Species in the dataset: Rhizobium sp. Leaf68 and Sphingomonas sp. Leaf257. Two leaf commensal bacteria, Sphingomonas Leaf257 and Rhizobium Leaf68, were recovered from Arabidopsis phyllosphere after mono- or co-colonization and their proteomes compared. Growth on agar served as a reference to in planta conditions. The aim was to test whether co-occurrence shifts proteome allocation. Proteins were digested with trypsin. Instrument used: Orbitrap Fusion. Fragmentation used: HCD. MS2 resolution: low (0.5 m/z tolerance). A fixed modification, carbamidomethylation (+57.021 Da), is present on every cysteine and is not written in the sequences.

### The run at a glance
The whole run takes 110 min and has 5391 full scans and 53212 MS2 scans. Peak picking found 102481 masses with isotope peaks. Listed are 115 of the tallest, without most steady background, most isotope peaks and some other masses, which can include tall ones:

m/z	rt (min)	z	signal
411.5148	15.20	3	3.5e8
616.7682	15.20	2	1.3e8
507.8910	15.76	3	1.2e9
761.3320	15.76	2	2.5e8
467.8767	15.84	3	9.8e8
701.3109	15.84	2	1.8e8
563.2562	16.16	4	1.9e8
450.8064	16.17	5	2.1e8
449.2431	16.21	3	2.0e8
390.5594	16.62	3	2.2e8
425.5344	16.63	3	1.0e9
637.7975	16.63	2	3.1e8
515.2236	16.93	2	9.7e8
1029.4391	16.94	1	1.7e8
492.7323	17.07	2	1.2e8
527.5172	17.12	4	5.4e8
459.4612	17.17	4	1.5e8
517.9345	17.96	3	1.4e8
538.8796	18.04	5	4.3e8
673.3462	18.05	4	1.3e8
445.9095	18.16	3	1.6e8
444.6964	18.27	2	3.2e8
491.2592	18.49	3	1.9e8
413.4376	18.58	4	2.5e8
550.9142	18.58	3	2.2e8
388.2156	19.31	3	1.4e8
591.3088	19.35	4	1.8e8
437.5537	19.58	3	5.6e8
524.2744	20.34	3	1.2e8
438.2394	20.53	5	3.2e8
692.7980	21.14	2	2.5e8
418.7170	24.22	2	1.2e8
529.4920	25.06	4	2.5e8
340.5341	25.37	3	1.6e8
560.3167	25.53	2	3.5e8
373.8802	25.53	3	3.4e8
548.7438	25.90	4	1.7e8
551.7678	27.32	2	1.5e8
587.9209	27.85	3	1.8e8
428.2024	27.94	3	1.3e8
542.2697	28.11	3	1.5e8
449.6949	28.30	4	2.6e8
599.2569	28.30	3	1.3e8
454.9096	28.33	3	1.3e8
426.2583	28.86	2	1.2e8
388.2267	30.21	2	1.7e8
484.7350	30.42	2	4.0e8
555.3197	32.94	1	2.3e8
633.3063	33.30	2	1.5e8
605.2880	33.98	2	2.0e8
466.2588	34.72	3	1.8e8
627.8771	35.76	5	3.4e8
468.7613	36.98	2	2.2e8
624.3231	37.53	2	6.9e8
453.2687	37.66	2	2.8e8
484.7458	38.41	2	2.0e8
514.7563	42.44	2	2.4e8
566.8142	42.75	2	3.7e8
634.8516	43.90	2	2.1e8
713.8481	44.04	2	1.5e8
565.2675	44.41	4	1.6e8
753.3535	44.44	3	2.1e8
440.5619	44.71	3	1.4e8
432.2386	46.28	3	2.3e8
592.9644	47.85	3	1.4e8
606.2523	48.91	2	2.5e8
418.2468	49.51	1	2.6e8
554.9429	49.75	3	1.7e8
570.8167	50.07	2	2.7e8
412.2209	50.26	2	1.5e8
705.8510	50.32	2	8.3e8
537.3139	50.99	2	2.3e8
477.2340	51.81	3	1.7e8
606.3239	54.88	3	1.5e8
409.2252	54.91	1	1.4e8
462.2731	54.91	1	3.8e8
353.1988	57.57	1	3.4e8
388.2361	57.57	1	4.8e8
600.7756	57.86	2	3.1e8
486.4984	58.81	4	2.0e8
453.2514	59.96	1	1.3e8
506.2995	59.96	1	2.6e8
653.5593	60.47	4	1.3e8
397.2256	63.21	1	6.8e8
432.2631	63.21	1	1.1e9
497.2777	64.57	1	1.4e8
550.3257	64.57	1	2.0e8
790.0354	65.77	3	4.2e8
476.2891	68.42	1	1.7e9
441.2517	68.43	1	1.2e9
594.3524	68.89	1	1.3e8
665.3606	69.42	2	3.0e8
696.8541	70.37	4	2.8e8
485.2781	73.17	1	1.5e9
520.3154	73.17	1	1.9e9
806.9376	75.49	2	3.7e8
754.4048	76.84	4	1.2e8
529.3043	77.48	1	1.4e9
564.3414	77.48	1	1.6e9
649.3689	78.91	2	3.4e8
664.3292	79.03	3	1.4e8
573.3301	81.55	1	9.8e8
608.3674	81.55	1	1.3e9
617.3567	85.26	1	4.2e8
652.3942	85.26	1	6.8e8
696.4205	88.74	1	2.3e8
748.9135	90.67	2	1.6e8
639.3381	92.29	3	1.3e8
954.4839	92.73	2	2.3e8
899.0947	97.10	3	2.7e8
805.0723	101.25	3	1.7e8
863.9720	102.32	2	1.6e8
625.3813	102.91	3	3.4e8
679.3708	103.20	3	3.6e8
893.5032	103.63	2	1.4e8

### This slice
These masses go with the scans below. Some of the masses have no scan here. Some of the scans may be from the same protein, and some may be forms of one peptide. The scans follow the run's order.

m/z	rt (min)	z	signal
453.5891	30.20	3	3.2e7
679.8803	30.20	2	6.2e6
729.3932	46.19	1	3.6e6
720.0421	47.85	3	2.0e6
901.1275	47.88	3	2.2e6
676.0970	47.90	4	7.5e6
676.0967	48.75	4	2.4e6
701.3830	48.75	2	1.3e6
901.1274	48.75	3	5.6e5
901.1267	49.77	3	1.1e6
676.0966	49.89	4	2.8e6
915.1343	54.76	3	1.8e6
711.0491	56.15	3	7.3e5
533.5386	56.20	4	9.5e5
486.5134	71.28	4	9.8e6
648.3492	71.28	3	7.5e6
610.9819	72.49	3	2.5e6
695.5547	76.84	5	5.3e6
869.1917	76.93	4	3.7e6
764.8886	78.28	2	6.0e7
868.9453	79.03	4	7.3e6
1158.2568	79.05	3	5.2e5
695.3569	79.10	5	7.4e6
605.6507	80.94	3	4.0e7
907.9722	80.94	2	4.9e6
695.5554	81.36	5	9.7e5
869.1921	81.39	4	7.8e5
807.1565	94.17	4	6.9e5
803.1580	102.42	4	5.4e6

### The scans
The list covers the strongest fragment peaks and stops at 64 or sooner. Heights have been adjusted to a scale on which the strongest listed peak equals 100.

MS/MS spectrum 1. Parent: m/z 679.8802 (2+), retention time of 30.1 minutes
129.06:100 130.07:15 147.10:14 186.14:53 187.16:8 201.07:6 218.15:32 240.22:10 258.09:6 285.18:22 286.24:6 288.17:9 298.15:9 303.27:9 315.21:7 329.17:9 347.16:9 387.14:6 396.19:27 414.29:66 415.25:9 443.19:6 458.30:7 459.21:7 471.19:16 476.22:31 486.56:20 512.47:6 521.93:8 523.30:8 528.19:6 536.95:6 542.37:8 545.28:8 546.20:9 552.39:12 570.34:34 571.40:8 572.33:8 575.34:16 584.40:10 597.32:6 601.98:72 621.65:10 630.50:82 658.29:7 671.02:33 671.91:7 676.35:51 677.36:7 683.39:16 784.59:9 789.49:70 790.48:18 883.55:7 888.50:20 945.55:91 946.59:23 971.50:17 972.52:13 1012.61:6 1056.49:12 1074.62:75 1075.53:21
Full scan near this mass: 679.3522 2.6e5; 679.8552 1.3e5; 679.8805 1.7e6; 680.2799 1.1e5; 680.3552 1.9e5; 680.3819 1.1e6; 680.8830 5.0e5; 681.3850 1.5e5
Identified fragments: 129.06 (a2); 147.10 (y1); 201.07 (y2-17); 218.15 (y2); 285.18 (b3); 329.17 (y3-18); 347.16 (y3); 396.19 (b4-18); 414.29 (b4); 415.25 (b4 isotope); 443.19 (a5); 458.30 (y4-18); 459.21 (y4-17); 471.19 (b5); 476.22 (y4); 542.37 (a6); 552.39 (b6-18); 570.34 (b6); 571.40 (b6 isotope); 575.34 (y5); 601.98 (y11^2); 630.50 (y12^2); 658.29 (y6-18); 671.02 (p-18^2); 676.35 (y6); 677.36 (y6 isotope); 683.39 (b7); 784.59 (b8); 789.49 (y7); 790.48 (y7 isotope); 883.55 (b9); 888.50 (y8); 945.55 (y9); 946.59 (y9 isotope); 1012.61 (b10); 1074.62 (y10); 1075.53 (y10 isotope)
Assignment: VGKEGVITVEEAK
Probability correct: 99%
Source protein: Chaperonin GroEL (groL, A0ABU5LUD5, Sphingomonas sanguinis)

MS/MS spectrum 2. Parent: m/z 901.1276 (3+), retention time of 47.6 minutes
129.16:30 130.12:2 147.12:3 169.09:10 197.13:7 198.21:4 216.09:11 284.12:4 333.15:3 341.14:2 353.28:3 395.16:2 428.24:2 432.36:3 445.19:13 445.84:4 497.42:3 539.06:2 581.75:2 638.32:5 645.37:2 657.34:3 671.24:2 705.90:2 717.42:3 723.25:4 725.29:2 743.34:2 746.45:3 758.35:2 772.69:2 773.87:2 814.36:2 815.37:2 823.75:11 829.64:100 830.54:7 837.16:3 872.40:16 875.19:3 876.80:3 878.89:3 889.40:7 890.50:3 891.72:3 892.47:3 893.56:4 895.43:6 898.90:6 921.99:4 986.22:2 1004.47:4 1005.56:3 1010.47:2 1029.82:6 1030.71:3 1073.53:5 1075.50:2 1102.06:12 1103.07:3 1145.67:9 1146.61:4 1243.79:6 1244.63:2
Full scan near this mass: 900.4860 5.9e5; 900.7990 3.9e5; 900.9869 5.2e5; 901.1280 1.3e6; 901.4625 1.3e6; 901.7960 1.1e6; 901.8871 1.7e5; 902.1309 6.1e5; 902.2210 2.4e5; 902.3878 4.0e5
Identified fragments: 129.16 (y1-18); 147.12 (y1); 216.09 (b2); 333.15 (y3); 432.36 (y4); 445.19 (y8^2); 657.34 (b14^2); 717.42 (y6); 823.75 (y25-18^3 or y25-17^3); 829.64 (y25^3); 837.16 (y16^2); 889.40 (y8); 890.50 (y8 isotope); 921.99 (y18^2); 1004.47 (y9); 1005.56 (y9 isotope); 1073.53 (y21^2); 1075.50 (y10); 1102.06 (y22^2); 1145.67 (y23^2); 1243.79 (y25^2)
Assignment: SKPVSGSSEVAQVGIISAN(deam)GDREVGEK
Probability correct: 98%
Source protein: Chaperonin GroEL (groL, A0ABU5LUD5, Sphingomonas sanguinis)

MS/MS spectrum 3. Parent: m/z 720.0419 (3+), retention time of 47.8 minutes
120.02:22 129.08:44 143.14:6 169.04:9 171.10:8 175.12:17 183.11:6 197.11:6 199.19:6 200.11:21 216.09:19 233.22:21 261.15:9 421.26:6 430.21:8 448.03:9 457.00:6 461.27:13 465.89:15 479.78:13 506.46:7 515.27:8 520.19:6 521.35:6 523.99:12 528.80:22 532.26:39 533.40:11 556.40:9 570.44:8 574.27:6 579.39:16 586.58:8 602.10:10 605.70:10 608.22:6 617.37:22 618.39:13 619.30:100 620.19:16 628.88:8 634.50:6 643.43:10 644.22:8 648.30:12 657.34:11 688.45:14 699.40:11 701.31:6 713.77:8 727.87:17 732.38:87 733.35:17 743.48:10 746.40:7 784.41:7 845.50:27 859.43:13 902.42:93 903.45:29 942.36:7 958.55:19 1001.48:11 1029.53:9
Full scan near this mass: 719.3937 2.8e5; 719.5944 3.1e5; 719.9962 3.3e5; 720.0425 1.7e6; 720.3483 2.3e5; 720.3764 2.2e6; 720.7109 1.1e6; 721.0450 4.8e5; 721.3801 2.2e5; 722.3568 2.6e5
Against scan 2, the neutral mass is about 543.26 Da lighter. Recurring here: scan 2's b2 and b14^2. Shifted by that mass: that scan's y9 to 461.27 (y4 here), y10 to 532.26 (y5 here).
Identified fragments: 175.12 (y1); 199.19 (b2-17); 216.09 (b2); 430.21 (b9^2); 461.27 (y4); 479.78 (b10^2); 506.46 (b11-18^2); 532.26 (y5); 533.40 (y5 isotope); 556.40 (b6 or y11-18^2); 570.44 (b12-18^2); 579.39 (b12^2); 619.30 (y6); 620.19 (y6 isotope); 628.88 (b13^2); 643.43 (b7); 648.30 (b14-18^2); 657.34 (b14^2); 732.38 (y7); 733.35 (y7 isotope); 845.50 (y8); 859.43 (b9); 902.42 (y9); 903.45 (y9 isotope); 958.55 (b10); 1001.48 (y10); 1029.53 (b11)
Assignment: SKPVSGSSEVAQVGIISANGDR
Probability correct: 99%
Source protein: Chaperonin GroEL (groL, A0ABU5LUD5, Sphingomonas sanguinis)

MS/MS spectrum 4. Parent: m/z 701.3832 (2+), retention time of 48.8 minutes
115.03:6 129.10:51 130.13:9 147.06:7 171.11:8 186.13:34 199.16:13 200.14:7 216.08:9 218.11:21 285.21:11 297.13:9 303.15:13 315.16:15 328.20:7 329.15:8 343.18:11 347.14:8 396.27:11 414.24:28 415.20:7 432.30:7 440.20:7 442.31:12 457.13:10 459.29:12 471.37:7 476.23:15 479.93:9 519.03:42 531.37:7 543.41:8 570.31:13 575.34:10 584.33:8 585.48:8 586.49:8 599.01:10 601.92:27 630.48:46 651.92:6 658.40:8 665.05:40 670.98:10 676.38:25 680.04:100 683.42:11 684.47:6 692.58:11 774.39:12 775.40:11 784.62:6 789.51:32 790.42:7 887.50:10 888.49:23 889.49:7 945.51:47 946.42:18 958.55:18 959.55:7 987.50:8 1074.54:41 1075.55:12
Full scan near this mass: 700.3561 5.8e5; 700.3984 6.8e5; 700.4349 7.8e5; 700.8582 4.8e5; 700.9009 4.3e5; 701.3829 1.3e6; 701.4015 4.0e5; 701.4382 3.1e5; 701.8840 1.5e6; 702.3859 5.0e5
Compared with scan 1, the neutral mass is about 43.01 Da heavier. The peaks in common include scan 1's y5, y6, y7, y8, y9, y10, y11^2 and y12^2. Moved by the same mass: scan 1's b3 to 328.20, b4 to 457.13.
Identified fragments: 115.03 (a1); 129.10 (y1-18); 147.06 (y1); 218.11 (y2); 328.20 (b3); 329.15 (y3-18); 347.14 (y3); 414.24 (b8^2); 440.20 (b4-17); 457.13 (b4); 459.29 (y4-17); 476.23 (y4); 575.34 (y5); 601.92 (y11^2); 630.48 (y12^2); 658.40 (y6-18); 676.38 (y6); 692.58 (p-18^2); 789.51 (y7); 790.42 (y7 isotope); 888.49 (y8); 889.49 (y8 isotope); 945.51 (y9); 946.42 (y9 isotope); 1074.54 (y10); 1075.55 (y10 isotope)
Assignment: (carb)-VGKEGVITVEEAK
Probability correct: 85%
Source protein: Chaperonin GroEL (groL, A0ABU5LUD5, Sphingomonas sanguinis)

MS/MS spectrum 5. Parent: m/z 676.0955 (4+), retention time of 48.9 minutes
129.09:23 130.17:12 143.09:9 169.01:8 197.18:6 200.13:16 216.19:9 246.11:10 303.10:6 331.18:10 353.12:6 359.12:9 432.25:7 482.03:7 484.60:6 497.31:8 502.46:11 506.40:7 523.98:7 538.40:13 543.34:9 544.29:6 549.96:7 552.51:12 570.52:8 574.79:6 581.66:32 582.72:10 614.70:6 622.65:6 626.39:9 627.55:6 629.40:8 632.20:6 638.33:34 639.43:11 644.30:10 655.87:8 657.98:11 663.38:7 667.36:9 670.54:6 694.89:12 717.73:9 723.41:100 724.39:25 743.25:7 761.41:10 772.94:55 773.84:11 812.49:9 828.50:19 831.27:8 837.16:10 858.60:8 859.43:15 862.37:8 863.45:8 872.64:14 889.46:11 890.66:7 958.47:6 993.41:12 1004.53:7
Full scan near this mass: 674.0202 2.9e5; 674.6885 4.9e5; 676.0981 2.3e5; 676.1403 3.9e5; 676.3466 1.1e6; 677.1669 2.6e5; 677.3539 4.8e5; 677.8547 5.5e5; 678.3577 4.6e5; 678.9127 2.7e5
Same neutral mass as scan 2, at another charge. Shared peaks include scan 2's b2, y4, y8, y9 and y16^2.
Identified fragments: 129.09 (y1-18); 216.19 (b2); 432.25 (y4); 538.40 (y10^2 or b6-18); 543.34 (y5-18); 581.66 (y11^2); 626.39 (b7-17); 638.33 (y12^2); 694.89 (y13^2); 723.41 (y14^2); 761.41 (b16-18^2); 772.94 (y15^2); 837.16 (y16^2); 859.43 (b9); 872.64 (y17^2); 889.46 (y8); 958.47 (b10); 993.41 (b21^2); 1004.53 (y9)
Assignment: SKPVSGSSEVAQVGIISAN(deam)GDREVGEK
Probability correct: 95%
Source protein: Chaperonin GroEL (groL, A0ABU5LUD5, Sphingomonas sanguinis)

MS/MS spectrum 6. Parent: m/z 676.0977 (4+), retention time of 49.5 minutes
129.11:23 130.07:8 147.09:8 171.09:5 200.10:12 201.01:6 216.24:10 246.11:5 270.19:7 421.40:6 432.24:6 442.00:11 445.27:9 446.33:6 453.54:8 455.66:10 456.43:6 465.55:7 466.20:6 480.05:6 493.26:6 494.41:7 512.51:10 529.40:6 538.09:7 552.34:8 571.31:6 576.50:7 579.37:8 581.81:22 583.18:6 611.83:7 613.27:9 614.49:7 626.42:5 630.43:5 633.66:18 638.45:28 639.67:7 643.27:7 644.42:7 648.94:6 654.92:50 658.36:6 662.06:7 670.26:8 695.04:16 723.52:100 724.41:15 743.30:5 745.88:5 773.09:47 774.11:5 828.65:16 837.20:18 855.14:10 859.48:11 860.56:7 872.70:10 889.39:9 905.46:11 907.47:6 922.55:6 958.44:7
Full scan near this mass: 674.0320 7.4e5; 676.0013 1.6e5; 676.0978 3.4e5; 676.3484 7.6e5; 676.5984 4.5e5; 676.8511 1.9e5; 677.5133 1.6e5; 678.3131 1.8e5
The same neutral mass as scan 2, in a different charge state, but 2 min later. The peaks in common include scan 2's b2, y1, y4, y8, y8^2 and y16^2.
Identified fragments: 129.11 (y1-18); 147.09 (y1); 216.24 (b2); 432.24 (y4); 445.27 (y8^2); 581.81 (y11^2); 626.42 (b7-17); 638.45 (y12^2); 643.27 (b7); 695.04 (y13^2); 723.52 (y14^2); 773.09 (y15^2); 837.20 (y16^2); 859.48 (b9); 860.56 (b9 isotope); 872.70 (y17^2); 889.39 (y8); 958.44 (b10)
Assignment: SKPVSGSSEVAQVGIISAN(deam)GDREVGEK
Probability correct: 95%
Source protein: Chaperonin GroEL (groL, A0ABU5LUD5, Sphingomonas sanguinis)

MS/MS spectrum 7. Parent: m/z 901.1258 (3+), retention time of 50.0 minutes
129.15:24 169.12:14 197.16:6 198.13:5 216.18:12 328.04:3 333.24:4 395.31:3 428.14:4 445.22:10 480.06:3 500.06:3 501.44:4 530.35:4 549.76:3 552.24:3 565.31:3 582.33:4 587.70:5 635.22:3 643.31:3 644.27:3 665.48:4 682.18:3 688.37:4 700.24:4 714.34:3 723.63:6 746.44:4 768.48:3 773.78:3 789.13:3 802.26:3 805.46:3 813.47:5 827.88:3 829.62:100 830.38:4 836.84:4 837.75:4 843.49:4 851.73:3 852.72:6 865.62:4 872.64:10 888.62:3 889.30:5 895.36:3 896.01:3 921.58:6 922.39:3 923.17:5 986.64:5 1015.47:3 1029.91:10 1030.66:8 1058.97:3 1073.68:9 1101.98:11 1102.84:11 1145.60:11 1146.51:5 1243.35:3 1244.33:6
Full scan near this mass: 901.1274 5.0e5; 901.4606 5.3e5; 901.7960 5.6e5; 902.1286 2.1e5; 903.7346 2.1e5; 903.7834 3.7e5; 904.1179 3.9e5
Same neutral mass as scan 5, at another charge. The peaks in common include that scan's b2, y14^2 and y17^2.
Identified fragments: 129.15 (y1-18); 216.18 (b2); 333.24 (y3); 395.31 (b4-17); 445.22 (y8^2); 643.31 (b7); 723.63 (y14^2); 829.62 (y25^3); 872.64 (y17^2); 1029.91 (y20^2); 1073.68 (y21^2); 1101.98 (y22^2); 1145.60 (y23^2 or y11-17)
Assignment: SKPVSGSSEVAQVGIISAN(deam)GDREVGEK
Probability correct: 75%
Source protein: Chaperonin GroEL (groL, A0ABU5LUD5, Sphingomonas sanguinis), if the peptide is right

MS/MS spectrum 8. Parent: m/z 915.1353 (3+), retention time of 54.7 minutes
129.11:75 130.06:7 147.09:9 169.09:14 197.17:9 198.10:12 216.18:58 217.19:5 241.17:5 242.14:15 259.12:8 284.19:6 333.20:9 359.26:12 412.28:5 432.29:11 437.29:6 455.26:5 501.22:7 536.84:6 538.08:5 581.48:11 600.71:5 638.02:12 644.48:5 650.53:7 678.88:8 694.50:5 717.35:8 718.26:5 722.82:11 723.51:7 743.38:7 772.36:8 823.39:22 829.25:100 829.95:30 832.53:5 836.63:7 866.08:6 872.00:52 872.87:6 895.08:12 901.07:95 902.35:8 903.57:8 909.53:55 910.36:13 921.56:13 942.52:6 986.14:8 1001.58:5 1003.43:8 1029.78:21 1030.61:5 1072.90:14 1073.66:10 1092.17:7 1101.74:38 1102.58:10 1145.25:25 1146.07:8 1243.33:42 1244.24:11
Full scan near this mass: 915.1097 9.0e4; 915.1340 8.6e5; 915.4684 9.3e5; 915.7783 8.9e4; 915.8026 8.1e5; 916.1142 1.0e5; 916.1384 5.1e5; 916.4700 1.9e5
Compared with scan 6, the neutral mass is about 42.02 Da heavier. Shared peaks include scan 6's y1, y4 and y12^2.
Identified fragments: 129.11 (y1-18); 147.09 (y1); 241.17 (b2-18); 242.14 (b2-17); 333.20 (y3); 359.26 (y6^2); 432.29 (y4); 437.29 (b4-18); 455.26 (b4); 501.22 (b10^2); 536.84 (b11^2); 581.48 (y11^2 or b6-18); 600.71 (b12^2); 638.02 (y12^2); 650.53 (b13^2); 678.88 (b14^2); 694.50 (y13^2); 717.35 (y6); 718.26 (y6 isotope); 722.82 (y14^2); 772.36 (y15^2); 829.25 (y25^3); 832.53 (y7); 836.63 (y16^2); 872.00 (y17^2 or y26^3); 902.35 (b9); 909.53 (p-18^3); 921.56 (y18^2); 986.14 (y19^2); 1001.58 (b10); 1003.43 (y9); 1029.78 (y20^2); 1072.90 (y21^2); 1092.17 (b22^2); 1101.74 (y22^2); 1145.25 (y23^2); 1243.33 (y25^2)
Assignment: (carb)-SKPVSGSSEVAQVGIISANGDREVGEK
Probability correct: 85%
Source protein: Chaperonin GroEL (groL, A0ABU5LUD5, Sphingomonas sanguinis)

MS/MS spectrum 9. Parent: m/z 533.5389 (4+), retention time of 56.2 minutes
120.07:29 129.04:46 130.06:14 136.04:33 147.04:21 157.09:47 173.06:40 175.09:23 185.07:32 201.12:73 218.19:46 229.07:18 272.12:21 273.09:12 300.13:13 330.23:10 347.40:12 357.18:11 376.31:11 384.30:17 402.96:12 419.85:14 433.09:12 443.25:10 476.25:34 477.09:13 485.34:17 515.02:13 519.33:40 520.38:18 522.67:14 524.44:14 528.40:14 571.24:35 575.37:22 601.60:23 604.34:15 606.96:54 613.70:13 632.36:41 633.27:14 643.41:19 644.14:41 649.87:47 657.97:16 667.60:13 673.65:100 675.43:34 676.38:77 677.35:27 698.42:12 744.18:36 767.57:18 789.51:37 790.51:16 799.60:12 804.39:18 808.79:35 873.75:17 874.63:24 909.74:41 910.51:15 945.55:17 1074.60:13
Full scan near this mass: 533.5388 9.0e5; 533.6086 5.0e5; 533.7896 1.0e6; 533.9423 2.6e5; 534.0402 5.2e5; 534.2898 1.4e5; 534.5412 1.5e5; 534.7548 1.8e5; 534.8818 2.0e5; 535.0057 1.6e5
Relative to scan 1, the neutral mass is about 772.38 Da heavier. Recurring here: scan 1's y1, y2, y4, y5, y6, y7, y9 and y10.
Identified fragments: 129.04 (y1-18); 147.04 (y1); 157.09 (a2); 185.07 (b2); 201.12 (y2-17); 218.19 (y2); 330.23 (y3-17); 476.25 (y4); 477.09 (y4 isotope); 575.37 (y5); 606.96 (y17^3); 649.87 (y18^3); 673.65 (y19^3); 676.38 (y6); 677.35 (y6 isotope); 744.18 (y14^2); 789.51 (y7); 790.51 (y7 isotope); 799.60 (y15-18^2); 808.79 (y15^2); 909.74 (y17^2); 945.55 (y9); 1074.60 (y10)
Assignment: IAEAMEKVGKEGVITVEEAK
Probability correct: 99%
Source protein: Chaperonin GroEL (groL, A0ABU5LUD5, Sphingomonas sanguinis)

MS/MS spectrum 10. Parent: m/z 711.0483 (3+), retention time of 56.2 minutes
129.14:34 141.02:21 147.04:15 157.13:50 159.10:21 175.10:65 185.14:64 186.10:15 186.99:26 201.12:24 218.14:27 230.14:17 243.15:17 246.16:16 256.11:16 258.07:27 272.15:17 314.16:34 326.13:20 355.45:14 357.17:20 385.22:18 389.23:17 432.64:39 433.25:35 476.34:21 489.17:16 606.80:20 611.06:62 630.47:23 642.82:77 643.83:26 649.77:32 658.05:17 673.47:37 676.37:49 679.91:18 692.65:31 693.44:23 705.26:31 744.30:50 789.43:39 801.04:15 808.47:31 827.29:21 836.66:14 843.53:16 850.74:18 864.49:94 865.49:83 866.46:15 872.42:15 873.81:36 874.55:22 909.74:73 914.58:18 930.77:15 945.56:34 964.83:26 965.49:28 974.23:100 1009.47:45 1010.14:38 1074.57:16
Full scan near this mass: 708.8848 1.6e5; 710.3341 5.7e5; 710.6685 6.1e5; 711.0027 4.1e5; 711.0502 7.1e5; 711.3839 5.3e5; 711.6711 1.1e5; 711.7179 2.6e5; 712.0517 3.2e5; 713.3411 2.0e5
The same neutral mass as scan 9, in a different charge state and at about the same time. Shared peaks include that scan's y9, y10, y14^2, y15^2, y17^2, y17^3, y18^3 and y19^3.
Identified fragments: 129.14 (y1-18); 147.04 (y1); 157.13 (a2); 185.14 (b2); 201.12 (y2-17); 218.14 (y2); 314.16 (b3); 385.22 (b4); 476.34 (y4); 606.80 (y17^3); 630.47 (y12^2); 649.77 (y18^3); 673.47 (y19^3); 676.37 (y6); 679.91 (y13^2); 705.26 (p-18^3); 744.30 (y14^2); 789.43 (y7); 808.47 (y15^2); 872.42 (b8); 873.81 (y16^2); 909.74 (y17^2); 945.56 (y9); 974.23 (y18^2); 1009.47 (y19^2); 1074.57 (y10)
Assignment: IAEAMEKVGKEGVITVEEAK
Probability correct: 99%
Source protein: Chaperonin GroEL (groL, A0ABU5LUD5, Sphingomonas sanguinis)

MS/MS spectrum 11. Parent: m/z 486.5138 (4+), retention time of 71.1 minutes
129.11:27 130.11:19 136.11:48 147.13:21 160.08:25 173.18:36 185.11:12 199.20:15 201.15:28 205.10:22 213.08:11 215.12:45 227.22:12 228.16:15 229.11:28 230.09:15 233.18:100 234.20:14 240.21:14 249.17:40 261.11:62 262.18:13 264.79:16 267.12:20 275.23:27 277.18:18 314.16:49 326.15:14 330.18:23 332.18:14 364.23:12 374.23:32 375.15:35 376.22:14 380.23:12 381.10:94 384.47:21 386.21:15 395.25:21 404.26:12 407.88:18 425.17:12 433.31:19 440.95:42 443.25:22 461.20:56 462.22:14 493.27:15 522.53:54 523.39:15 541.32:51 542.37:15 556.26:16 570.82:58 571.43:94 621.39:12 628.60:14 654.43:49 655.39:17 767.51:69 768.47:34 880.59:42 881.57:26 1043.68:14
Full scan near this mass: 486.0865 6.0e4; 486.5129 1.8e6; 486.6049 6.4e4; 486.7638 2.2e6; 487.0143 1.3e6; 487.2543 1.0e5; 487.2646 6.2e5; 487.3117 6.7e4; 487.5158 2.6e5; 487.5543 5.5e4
Identified fragments: 129.11 (y1-18); 136.11 (Imm-Y); 147.13 (y1); 205.10 (a2); 215.12 (b2-18); 233.18 (b2); 275.23 (y2); 314.16 (b3-18); 332.18 (b3); 381.10 (y9^3); 384.47 (y6^2); 404.26 (y3); 440.95 (y7^2); 443.25 (b4-18); 461.20 (b4); 462.22 (b4 isotope); 522.53 (y8^2); 541.32 (y4); 542.37 (y4 isotope); 556.26 (b5-18); 570.82 (y9^2); 628.60 (y10^2); 654.43 (y5); 655.39 (y5 isotope); 767.51 (y6); 768.47 (y6 isotope); 880.59 (y7); 881.57 (y7 isotope); 1043.68 (y8)
Assignment: MTVELNDPYILIHEKK
Probability correct: 99%
Source protein: Chaperonin GroEL (groL, A0ABU5LUD5, Sphingomonas sanguinis)

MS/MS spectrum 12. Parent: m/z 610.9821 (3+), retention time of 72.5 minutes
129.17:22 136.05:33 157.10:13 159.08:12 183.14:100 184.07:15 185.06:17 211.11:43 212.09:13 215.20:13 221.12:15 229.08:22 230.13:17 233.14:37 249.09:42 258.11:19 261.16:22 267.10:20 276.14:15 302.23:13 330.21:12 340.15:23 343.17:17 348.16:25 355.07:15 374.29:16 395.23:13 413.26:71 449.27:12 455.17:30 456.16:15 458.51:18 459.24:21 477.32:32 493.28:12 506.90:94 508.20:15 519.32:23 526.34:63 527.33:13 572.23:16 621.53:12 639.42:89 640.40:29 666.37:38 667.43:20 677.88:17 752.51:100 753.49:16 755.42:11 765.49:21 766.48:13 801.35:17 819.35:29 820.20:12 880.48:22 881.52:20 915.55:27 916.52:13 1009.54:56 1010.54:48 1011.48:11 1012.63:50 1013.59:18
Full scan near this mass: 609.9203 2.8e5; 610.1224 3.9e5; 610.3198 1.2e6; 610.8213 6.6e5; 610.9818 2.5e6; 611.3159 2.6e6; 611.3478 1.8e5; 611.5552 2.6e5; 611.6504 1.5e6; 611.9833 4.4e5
Identified fragments: 129.17 (y1-18); 136.05 (Imm-Y); 221.12 (a2); 249.09 (b2); 276.14 (y2); 330.21 (b3-18); 348.16 (b3); 395.23 (y3-18); 413.26 (y3); 449.27 (a4 or y7-18^2); 458.51 (y7^2); 477.32 (b4); 506.90 (y8^2); 526.34 (y4); 527.33 (y4 isotope); 621.53 (y10^2); 639.42 (y5); 640.40 (y5 isotope); 677.88 (y11^2); 752.51 (y6); 753.49 (y6 isotope); 801.35 (b7-18); 819.35 (b7); 820.20 (b7 isotope); 915.55 (y7); 1012.63 (y8); 1013.59 (y8 isotope)
Assignment: M(ox)TVELNDPYILIHEK
Probability correct: 99%
Source protein: Chaperonin GroEL (groL, A0ABU5LUD5, Sphingomonas sanguinis)

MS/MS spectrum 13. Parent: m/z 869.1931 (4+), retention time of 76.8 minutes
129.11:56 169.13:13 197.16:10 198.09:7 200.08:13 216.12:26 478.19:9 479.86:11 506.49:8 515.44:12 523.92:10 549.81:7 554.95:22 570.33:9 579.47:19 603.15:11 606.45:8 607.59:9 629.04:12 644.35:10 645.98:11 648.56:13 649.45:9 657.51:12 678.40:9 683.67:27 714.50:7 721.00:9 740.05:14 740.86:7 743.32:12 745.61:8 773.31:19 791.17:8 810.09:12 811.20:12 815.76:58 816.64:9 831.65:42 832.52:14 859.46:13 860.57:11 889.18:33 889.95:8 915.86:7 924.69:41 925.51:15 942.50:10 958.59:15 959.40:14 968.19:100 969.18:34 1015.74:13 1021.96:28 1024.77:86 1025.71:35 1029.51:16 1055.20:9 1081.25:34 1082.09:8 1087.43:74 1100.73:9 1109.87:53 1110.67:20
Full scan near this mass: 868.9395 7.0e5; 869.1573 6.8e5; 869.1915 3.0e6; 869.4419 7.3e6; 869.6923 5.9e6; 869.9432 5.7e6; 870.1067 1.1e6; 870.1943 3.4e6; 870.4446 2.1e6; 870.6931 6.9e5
Compared with scan 6, this peptide measures about 772.38 Da heavier. Shared peaks include that scan's b2, b9 and b10. Moved by the same mass, divided by the ion's charge: scan 6's y8^2 to 831.65 (y15^2 here), y11^2 to 968.19 (y18^2 here), y12^2 to 1024.77 (y19^2 here), y13^2 to 1081.25 (y20^2 here), y14^2 to 1109.87 (y21^2 here).
Identified fragments: 129.11 (y1-18); 216.12 (b2); 478.19 (y4); 479.86 (b10^2); 515.44 (b11^2); 579.47 (b12^2); 629.04 (b13^2); 645.98 (y18^3); 657.51 (b14^2); 678.40 (y6); 683.67 (y19^3); 745.61 (y13^2); 773.31 (y22^3 or y7-18); 815.76 (y23^3); 831.65 (y15^2); 859.46 (b9); 889.18 (y16^2); 924.69 (y17^2); 958.59 (b10); 968.19 (y18^2); 1024.77 (y19^2); 1029.51 (b11); 1081.25 (y20^2); 1100.73 (y21-18^2); 1109.87 (y21^2)
Assignment: SKPVSGSSEVAQVGIISAN(deam)GDREVGEKIAEAMEK
Probability correct: 90%
Source protein: Chaperonin GroEL (groL, A0ABU5LUD5, Sphingomonas sanguinis)

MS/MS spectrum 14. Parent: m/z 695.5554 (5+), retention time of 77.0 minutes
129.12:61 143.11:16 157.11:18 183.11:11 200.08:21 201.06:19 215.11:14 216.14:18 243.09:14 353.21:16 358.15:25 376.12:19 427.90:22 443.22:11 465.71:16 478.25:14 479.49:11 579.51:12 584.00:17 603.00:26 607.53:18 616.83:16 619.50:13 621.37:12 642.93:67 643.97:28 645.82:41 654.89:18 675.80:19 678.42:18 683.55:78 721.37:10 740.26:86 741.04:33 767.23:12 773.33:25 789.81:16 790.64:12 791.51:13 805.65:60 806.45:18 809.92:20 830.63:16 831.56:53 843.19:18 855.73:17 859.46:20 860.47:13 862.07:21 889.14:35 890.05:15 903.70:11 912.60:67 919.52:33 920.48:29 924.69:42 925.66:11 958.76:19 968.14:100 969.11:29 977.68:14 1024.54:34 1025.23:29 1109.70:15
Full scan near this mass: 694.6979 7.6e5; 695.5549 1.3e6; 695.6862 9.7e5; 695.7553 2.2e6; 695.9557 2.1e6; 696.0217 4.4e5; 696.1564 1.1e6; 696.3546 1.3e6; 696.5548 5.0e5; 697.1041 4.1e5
Same neutral mass as scan 13, at another charge and at about the same time. Recurring here: scan 13's y15^2, y16^2, y17^2, y18^2, y18^3, y19^2, y19^3 and y21^2.
Identified fragments: 129.12 (y1-18); 157.11 (b3^2); 216.14 (b2); 478.25 (y4); 579.51 (b12^2); 603.00 (y11^2); 616.83 (y17^3); 645.82 (y18^3); 678.42 (y6); 683.55 (y19^3); 721.37 (y20^3); 740.26 (y21^3); 773.33 (y22^3 or y7-18); 791.51 (y7); 831.56 (y15^2); 859.46 (b9); 860.47 (b9 isotope); 889.14 (y16^2); 919.52 (y8); 924.69 (y17^2); 968.14 (y18^2); 1024.54 (y19^2); 1109.70 (y21^2)
Assignment: SKPVSGSSEVAQVGIISAN(deam)GDREVGEKIAEAMEK
Probability correct: 90%
Source protein: Chaperonin GroEL (groL, A0ABU5LUD5, Sphingomonas sanguinis)

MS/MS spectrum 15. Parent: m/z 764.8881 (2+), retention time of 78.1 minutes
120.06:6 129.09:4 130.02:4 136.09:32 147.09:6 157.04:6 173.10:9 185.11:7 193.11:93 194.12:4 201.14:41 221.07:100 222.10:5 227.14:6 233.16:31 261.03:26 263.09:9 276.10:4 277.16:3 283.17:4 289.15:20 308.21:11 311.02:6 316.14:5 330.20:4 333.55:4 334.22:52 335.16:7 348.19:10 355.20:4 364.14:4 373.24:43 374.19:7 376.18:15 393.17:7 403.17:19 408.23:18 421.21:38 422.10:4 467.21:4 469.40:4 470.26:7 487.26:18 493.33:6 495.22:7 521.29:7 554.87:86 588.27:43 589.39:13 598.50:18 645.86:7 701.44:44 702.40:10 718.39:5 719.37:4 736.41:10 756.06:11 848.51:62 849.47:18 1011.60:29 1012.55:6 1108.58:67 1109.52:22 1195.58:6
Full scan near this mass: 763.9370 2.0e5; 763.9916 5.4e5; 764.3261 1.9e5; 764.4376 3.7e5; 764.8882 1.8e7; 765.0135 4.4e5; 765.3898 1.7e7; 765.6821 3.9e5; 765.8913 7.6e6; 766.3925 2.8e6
Identified fragments: 120.06 (Imm-F); 129.09 (y1-18); 136.09 (Imm-Y); 147.09 (y1); 193.11 (a2); 221.07 (b2); 276.10 (y2); 316.14 (b3-18); 334.22 (b3); 355.20 (y3-18); 373.24 (y3); 374.19 (y3 isotope); 393.17 (a4); 403.17 (b4-18); 421.21 (b4); 422.10 (b4 isotope); 470.26 (y4-17); 487.26 (y4); 554.87 (y9^2); 588.27 (y5); 589.39 (y5 isotope); 598.50 (y10^2); 645.86 (y11-18^2); 701.44 (y6); 702.40 (y6 isotope); 736.41 (y12^2); 756.06 (p-18^2); 848.51 (y7); 849.47 (y7 isotope); 1011.60 (y8); 1012.55 (y8 isotope); 1108.58 (y9); 1109.52 (y9 isotope); 1195.58 (y10)
Assignment: GYLSPYFITNPEK
Probability correct: 99%
Source protein: Chaperonin GroEL (groL, A0ABU5LUD5, Sphingomonas sanguinis)

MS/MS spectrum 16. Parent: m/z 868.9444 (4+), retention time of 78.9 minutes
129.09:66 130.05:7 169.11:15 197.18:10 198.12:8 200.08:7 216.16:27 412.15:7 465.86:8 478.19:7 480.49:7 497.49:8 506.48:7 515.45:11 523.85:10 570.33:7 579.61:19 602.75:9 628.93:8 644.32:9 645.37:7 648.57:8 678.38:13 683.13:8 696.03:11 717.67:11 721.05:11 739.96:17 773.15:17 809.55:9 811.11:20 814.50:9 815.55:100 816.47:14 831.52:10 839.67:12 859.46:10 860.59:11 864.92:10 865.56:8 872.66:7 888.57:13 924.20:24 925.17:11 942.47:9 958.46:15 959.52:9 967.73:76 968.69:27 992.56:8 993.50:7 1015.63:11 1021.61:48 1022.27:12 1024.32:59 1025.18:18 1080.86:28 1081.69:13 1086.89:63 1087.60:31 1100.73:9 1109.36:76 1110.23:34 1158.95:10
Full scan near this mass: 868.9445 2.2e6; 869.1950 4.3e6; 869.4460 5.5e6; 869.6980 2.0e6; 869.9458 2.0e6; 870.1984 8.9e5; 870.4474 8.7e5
Compared with scan 14, this peptide measures about 0.99 Da lighter. Shared peaks include scan 14's y4, y6, y17^2, y18^2, y19^2, y20^3, y21^2 and y21^3.
Identified fragments: 129.09 (y1-18); 216.16 (b2); 412.15 (b4); 478.19 (y4); 515.45 (b11^2); 579.61 (b12^2); 628.93 (b13^2); 678.38 (y6); 721.05 (y20^3); 739.96 (y21^3); 815.55 (y23^3); 831.52 (y15^2 or a9); 859.46 (b9); 888.57 (y16^2); 924.20 (y17^2); 958.46 (b10); 959.52 (b10 isotope); 967.73 (y18^2); 992.56 (b21^2 or y29^3); 1021.61 (y30^3); 1024.32 (y19^2); 1086.89 (y32^3); 1087.60 (y10-18); 1109.36 (y21^2); 1158.95 (y22^2)
Assignment: SKPVSGSSEVAQVGIISANGDREVGEKIAEAMEK
Probability correct: 99%
Source protein: Chaperonin GroEL (groL, A0ABU5LUD5, Sphingomonas sanguinis)

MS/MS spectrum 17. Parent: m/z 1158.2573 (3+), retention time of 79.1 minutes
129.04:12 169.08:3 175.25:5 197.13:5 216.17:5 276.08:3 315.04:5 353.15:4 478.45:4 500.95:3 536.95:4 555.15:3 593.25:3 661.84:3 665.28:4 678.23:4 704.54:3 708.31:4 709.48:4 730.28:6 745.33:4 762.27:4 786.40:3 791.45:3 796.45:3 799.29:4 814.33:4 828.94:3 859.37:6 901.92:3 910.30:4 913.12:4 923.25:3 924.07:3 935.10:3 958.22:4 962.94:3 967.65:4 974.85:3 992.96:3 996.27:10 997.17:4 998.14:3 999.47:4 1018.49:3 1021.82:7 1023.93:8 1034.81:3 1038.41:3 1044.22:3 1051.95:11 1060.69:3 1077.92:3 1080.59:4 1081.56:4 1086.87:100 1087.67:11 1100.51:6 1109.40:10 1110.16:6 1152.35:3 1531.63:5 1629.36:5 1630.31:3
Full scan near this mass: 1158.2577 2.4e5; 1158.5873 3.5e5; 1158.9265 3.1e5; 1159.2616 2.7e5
The same neutral mass as scan 16, in a different charge state and at about the same time. Recurring here: that scan's b2, b9, y6, y17^2, y19^2, y21^2 and y32^3.
Identified fragments: 129.04 (y1-18); 216.17 (b2); 276.08 (y2); 678.23 (y6); 730.28 (b8); 745.33 (y13^2); 791.45 (y7); 859.37 (b9); 924.07 (y17^2); 935.10 (b20^2); 1023.93 (y19^2); 1086.87 (y32^3); 1109.40 (y21^2); 1629.36 (y32^2)
Assignment: SKPVSGSSEVAQVGIISANGDREVGEKIAEAMEK
Probability correct: 90%
Source protein: Chaperonin GroEL (groL, A0ABU5LUD5, Sphingomonas sanguinis)

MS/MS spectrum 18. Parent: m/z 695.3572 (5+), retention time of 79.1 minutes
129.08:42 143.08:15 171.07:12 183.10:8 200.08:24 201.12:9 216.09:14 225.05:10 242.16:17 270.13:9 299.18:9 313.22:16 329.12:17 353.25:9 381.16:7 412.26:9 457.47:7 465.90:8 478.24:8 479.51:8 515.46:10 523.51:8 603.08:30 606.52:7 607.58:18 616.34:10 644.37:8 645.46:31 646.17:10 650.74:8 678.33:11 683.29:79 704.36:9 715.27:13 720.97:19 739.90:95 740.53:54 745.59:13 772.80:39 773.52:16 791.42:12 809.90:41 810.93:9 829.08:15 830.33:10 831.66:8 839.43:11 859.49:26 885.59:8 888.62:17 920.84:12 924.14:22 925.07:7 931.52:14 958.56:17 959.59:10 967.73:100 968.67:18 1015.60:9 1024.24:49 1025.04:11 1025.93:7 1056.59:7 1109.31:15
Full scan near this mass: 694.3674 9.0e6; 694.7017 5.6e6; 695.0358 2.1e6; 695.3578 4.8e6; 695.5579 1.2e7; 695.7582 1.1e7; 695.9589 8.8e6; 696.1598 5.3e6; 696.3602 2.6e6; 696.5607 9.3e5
The same neutral mass as scan 17, at another charge and at about the same time. Recurring here: scan 17's b2, b9, y6, y7, y13^2, y17^2, y19^2 and y21^2.
Identified fragments: 129.08 (y1-18); 216.09 (b2); 313.22 (b3); 412.26 (b4); 478.24 (y4); 515.46 (b11^2); 603.08 (y11^2); 607.58 (y5); 645.46 (y18^3); 678.33 (y6); 683.29 (y19^3); 720.97 (y20^3); 739.90 (y21^3); 745.59 (y13^2); 772.80 (y22^3); 791.42 (y7); 839.43 (y24^3); 859.49 (b9); 888.62 (y16^2); 924.14 (y17^2); 958.56 (b10); 959.59 (b10 isotope); 967.73 (y18^2); 1024.24 (y19^2); 1109.31 (y21^2)
Assignment: SKPVSGSSEVAQVGIISANGDREVGEKIAEAMEK
Probability correct: 99%
Source protein: Chaperonin GroEL (groL, A0ABU5LUD5, Sphingomonas sanguinis)

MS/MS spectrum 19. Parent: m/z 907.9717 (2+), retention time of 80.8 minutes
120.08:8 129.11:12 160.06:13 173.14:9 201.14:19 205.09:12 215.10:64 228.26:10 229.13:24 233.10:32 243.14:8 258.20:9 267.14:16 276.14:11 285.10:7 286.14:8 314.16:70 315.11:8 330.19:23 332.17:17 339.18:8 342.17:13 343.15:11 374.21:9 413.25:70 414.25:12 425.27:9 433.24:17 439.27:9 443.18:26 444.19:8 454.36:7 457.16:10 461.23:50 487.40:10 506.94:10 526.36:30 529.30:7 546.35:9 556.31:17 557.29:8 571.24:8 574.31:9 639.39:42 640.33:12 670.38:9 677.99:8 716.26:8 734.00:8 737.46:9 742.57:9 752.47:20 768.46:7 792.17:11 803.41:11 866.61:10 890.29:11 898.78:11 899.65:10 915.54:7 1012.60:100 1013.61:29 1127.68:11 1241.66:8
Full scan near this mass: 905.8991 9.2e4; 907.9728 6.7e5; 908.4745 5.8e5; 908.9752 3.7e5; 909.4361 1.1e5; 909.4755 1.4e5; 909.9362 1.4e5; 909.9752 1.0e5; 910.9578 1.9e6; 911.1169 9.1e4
Relative to scan 12, this peptide measures about 16.00 Da lighter. Recurring here: that scan's y3, y4, y5, y6, y7, y8, y8^2 and y11^2. Moved by the same mass: that scan's b2 to 233.10, b3 to 332.17, b4 to 461.23, b7 to 803.41.
Identified fragments: 129.11 (y1-18); 205.09 (a2); 215.10 (b2-18); 233.10 (b2); 258.20 (y2-18); 276.14 (y2); 314.16 (b3-18); 332.17 (b3); 413.25 (y3); 414.25 (y3 isotope); 433.24 (a4); 443.18 (b4-18); 461.23 (b4); 506.94 (y8^2); 526.36 (y4); 546.35 (a5); 556.31 (b5-18); 557.29 (b5-18 isotope); 574.31 (b5); 639.39 (y5); 640.33 (y5 isotope); 670.38 (b6-18); 677.99 (y11^2); 742.57 (y12^2); 752.47 (y6); 792.17 (y13^2); 803.41 (b7); 915.54 (y7); 1012.60 (y8); 1013.61 (y8 isotope); 1127.68 (y9); 1241.66 (y10)
Assignment: MTVELNDPYILIHEK
Probability correct: 99%
Source protein: Chaperonin GroEL (groL, A0ABU5LUD5, Sphingomonas sanguinis)

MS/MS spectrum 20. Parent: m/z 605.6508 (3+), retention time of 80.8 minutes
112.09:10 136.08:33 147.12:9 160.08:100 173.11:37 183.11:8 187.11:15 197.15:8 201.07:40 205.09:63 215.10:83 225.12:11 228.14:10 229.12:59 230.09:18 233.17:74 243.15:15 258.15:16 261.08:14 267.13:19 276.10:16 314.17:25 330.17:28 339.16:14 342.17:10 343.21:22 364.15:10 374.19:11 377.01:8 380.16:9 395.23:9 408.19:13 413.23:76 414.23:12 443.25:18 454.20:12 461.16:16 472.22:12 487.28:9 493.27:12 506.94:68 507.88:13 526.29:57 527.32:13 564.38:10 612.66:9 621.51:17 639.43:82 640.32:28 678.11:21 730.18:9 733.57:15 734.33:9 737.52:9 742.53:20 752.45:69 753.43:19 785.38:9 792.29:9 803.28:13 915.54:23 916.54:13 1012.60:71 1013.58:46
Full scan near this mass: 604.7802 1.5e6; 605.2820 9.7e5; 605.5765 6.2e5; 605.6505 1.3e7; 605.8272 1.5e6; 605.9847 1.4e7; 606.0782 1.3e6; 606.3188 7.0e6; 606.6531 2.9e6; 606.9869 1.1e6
Same neutral mass as scan 19, at another charge and at about the same time. The peaks in common include scan 19's y5, y6, y7, y8, y8^2, y11^2, y12^2 and y13^2.
Identified fragments: 136.08 (Imm-Y); 147.12 (y1); 205.09 (a2); 215.10 (b2-18); 233.17 (b2); 258.15 (y2-18); 276.10 (y2); 314.17 (b3-18); 395.23 (y3-18); 413.23 (y3); 414.23 (y3 isotope); 443.25 (b4-18); 461.16 (b4); 506.94 (y8^2); 526.29 (y4); 527.32 (y4 isotope); 564.38 (y9^2); 621.51 (y10^2); 639.43 (y5); 640.32 (y5 isotope); 678.11 (y11^2); 742.53 (y12^2); 752.45 (y6); 753.43 (y6 isotope); 785.38 (b7-18); 792.29 (y13^2); 803.28 (b7); 915.54 (y7); 916.54 (y7 isotope); 1012.60 (y8); 1013.58 (y8 isotope)
Assignment: MTVELNDPYILIHEK
Probability correct: 99%
Source protein: Chaperonin GroEL (groL, A0ABU5LUD5, Sphingomonas sanguinis)

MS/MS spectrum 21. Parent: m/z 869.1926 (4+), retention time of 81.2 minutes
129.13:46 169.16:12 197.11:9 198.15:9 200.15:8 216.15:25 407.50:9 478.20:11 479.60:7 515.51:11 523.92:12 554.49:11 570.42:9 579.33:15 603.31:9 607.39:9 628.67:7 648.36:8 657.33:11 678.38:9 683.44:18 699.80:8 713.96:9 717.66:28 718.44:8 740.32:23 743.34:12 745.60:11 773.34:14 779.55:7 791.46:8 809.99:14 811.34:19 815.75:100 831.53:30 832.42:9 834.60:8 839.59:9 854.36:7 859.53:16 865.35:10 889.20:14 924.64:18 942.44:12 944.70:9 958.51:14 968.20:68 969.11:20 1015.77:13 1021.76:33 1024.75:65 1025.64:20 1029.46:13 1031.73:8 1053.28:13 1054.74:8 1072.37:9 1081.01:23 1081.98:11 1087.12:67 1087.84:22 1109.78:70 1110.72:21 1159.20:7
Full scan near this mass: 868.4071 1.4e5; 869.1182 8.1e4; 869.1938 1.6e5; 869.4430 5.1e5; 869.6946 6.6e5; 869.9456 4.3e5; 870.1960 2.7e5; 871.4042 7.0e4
Same neutral mass as scan 14, at another charge, but 4 min later. Shared peaks include that scan's y4, y6, y7, y17^2, y18^2, y19^2, y21^2 and y21^3.
Identified fragments: 129.13 (y1-18); 198.15 (b2-18); 216.15 (b2); 478.20 (y4); 479.60 (b10^2); 515.51 (b11^2); 579.33 (b12^2); 607.39 (y5); 628.67 (b13^2); 657.33 (b14^2); 678.38 (y6); 713.96 (b15^2); 740.32 (y21^3); 745.60 (y13^2); 773.34 (y22^3 or y7-18); 791.46 (y7); 815.75 (y23^3); 831.53 (y15^2 or a9); 839.59 (y24^3); 859.53 (b9); 924.64 (y17^2); 944.70 (y27^3); 958.51 (b10); 968.20 (y18^2); 1021.76 (y30^3); 1024.75 (y19^2); 1029.46 (b11); 1031.73 (y9-17); 1054.74 (y31^3); 1081.01 (y20^2 or y32-18^3); 1087.12 (y32^3); 1109.78 (y21^2); 1159.20 (y22^2)
Assignment: SKPVSGSSEVAQVGIISAN(deam)GDREVGEKIAEAMEK
Probability correct: 90%
Source protein: Chaperonin GroEL (groL, A0ABU5LUD5, Sphingomonas sanguinis)

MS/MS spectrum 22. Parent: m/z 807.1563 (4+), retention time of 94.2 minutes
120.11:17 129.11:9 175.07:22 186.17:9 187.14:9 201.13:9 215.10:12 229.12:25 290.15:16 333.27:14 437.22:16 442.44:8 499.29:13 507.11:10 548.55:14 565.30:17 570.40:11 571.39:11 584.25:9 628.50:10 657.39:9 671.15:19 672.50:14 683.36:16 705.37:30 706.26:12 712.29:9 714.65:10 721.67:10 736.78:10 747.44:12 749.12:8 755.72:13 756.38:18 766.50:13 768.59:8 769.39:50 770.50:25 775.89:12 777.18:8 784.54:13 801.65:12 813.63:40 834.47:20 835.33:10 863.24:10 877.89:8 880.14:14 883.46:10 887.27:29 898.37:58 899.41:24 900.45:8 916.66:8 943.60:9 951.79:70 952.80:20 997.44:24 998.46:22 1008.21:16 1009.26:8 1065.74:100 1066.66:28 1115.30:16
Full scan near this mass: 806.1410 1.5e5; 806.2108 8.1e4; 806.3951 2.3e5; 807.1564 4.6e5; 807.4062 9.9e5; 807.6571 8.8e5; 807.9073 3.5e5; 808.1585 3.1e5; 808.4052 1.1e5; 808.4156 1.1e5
Relative to scan 1, the neutral mass is about 1866.85 Da heavier. Shared peaks include scan 1's b6, b7, b8 and b9.
Identified fragments: 120.11 (Imm-F); 129.11 (a2); 175.07 (y1); 290.15 (y2); 437.22 (y3); 442.44 (b9^2); 565.30 (y4); 570.40 (b6); 571.39 (b11^2); 671.15 (b13^2); 683.36 (b7); 712.29 (y5); 756.38 (b15^2 or a8); 766.50 (b8-18); 769.39 (y6); 770.50 (y6 isotope); 784.54 (b8); 813.63 (b16^2); 883.46 (b9); 887.27 (b17^2); 898.37 (y7); 899.41 (y7 isotope); 943.60 (y16^2); 951.79 (b18^2); 997.44 (y8); 1008.21 (b19^2); 1065.74 (b20^2); 1115.30 (b21^2)
Assignment: VGKEGVITVEEAKGLDFELDVVEGM(ox)QFDR
Probability correct: 99%
Source protein: Chaperonin GroEL (groL, A0ABU5LUD5, Sphingomonas sanguinis)

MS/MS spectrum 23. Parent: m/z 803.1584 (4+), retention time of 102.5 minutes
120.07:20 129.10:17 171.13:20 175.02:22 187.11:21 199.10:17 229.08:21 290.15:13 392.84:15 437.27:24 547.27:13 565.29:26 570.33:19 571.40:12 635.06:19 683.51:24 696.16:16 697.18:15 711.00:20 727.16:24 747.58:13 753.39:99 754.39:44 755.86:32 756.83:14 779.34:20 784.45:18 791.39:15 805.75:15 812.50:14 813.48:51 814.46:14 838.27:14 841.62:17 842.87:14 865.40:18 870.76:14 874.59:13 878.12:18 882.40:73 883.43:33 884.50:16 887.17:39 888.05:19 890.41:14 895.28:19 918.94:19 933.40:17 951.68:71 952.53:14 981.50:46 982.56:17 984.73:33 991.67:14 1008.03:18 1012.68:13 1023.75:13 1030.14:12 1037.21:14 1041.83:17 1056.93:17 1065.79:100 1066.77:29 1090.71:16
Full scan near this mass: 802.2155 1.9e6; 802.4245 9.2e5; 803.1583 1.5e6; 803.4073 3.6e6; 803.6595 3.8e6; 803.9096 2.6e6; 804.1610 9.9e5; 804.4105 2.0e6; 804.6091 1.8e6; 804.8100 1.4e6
Against scan 22, the neutral mass is about 15.99 Da lighter. Recurring here: scan 22's b17^2, b18^2, b19^2, b20^2, y1, y2, y3 and y4. Shifted by that mass: scan 22's y6 to 753.39, y7 to 882.40, y8 to 981.50.
Identified fragments: 120.07 (Imm-F); 129.10 (a2); 175.02 (y1); 290.15 (y2); 392.84 (b8^2); 437.27 (y3); 547.27 (y4-18); 565.29 (y4); 570.33 (b6); 683.51 (b7); 753.39 (y6); 754.39 (y6 isotope); 755.86 (b15^2); 784.45 (b8); 813.48 (b16^2); 865.40 (y7-17); 878.12 (b17-18^2); 882.40 (y7); 883.43 (y7 isotope); 887.17 (b17^2); 951.68 (b18^2); 981.50 (y8); 982.56 (y8 isotope); 1008.03 (b19^2); 1065.79 (b20^2)
Assignment: VGKEGVITVEEAKGLDFELDVVEGMQFDR
Probability correct: 99%
Source protein: Chaperonin GroEL (groL, A0ABU5LUD5, Sphingomonas sanguinis)

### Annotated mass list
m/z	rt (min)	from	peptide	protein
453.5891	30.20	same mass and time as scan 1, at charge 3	VGKEGVITVEEAK	groL
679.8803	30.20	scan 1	VGKEGVITVEEAK	groL
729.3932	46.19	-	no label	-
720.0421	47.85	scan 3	SKPVSGSSEVAQVGIISANGDR	groL
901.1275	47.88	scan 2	SKPVSGSSEVAQVGIISAN(deam)GDREVGEK	groL
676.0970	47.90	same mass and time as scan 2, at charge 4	SKPVSGSSEVAQVGIISAN(deam)GDREVGEK	groL
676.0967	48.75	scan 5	SKPVSGSSEVAQVGIISAN(deam)GDREVGEK	groL
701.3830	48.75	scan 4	(carb)-VGKEGVITVEEAK	groL
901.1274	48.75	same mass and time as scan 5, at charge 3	SKPVSGSSEVAQVGIISAN(deam)GDREVGEK	groL
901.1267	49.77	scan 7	SKPVSGSSEVAQVGIISAN(deam)GDREVGEK (uncertain)	groL, if the peptide is right
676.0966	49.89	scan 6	SKPVSGSSEVAQVGIISAN(deam)GDREVGEK	groL
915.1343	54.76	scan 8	(carb)-SKPVSGSSEVAQVGIISANGDREVGEK	groL
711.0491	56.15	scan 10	IAEAMEKVGKEGVITVEEAK	groL
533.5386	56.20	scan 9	IAEAMEKVGKEGVITVEEAK	groL
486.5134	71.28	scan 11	MTVELNDPYILIHEKK	groL
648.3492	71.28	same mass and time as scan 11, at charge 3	MTVELNDPYILIHEKK	groL
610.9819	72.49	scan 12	M(ox)TVELNDPYILIHEK	groL
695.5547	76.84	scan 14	SKPVSGSSEVAQVGIISAN(deam)GDREVGEKIAEAMEK	groL
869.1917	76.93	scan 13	SKPVSGSSEVAQVGIISAN(deam)GDREVGEKIAEAMEK	groL
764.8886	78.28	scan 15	GYLSPYFITNPEK	groL
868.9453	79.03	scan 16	SKPVSGSSEVAQVGIISANGDREVGEKIAEAMEK	groL
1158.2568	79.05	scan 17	SKPVSGSSEVAQVGIISANGDREVGEKIAEAMEK	groL
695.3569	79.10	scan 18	SKPVSGSSEVAQVGIISANGDREVGEKIAEAMEK	groL
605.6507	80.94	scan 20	MTVELNDPYILIHEK	groL
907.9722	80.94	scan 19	MTVELNDPYILIHEK	groL
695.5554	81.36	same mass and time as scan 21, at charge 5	SKPVSGSSEVAQVGIISAN(deam)GDREVGEKIAEAMEK	groL
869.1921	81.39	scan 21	SKPVSGSSEVAQVGIISAN(deam)GDREVGEKIAEAMEK	groL
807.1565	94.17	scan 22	VGKEGVITVEEAKGLDFELDVVEGM(ox)QFDR	groL
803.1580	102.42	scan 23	VGKEGVITVEEAKGLDFELDVVEGMQFDR	groL

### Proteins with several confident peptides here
- Scans 1, 2, 3, 4, 5, 6, 8, 9, 10, 11, 12, 13, 14, 15, 16, 17, 18, 19, 20, 21, 22 and 23: 9 peptides of Chaperonin GroEL (groL, A0ABU5LUD5, Sphingomonas sanguinis). These scans cover residues 135-226 of its 546 residues. Scan 7 may belong here too.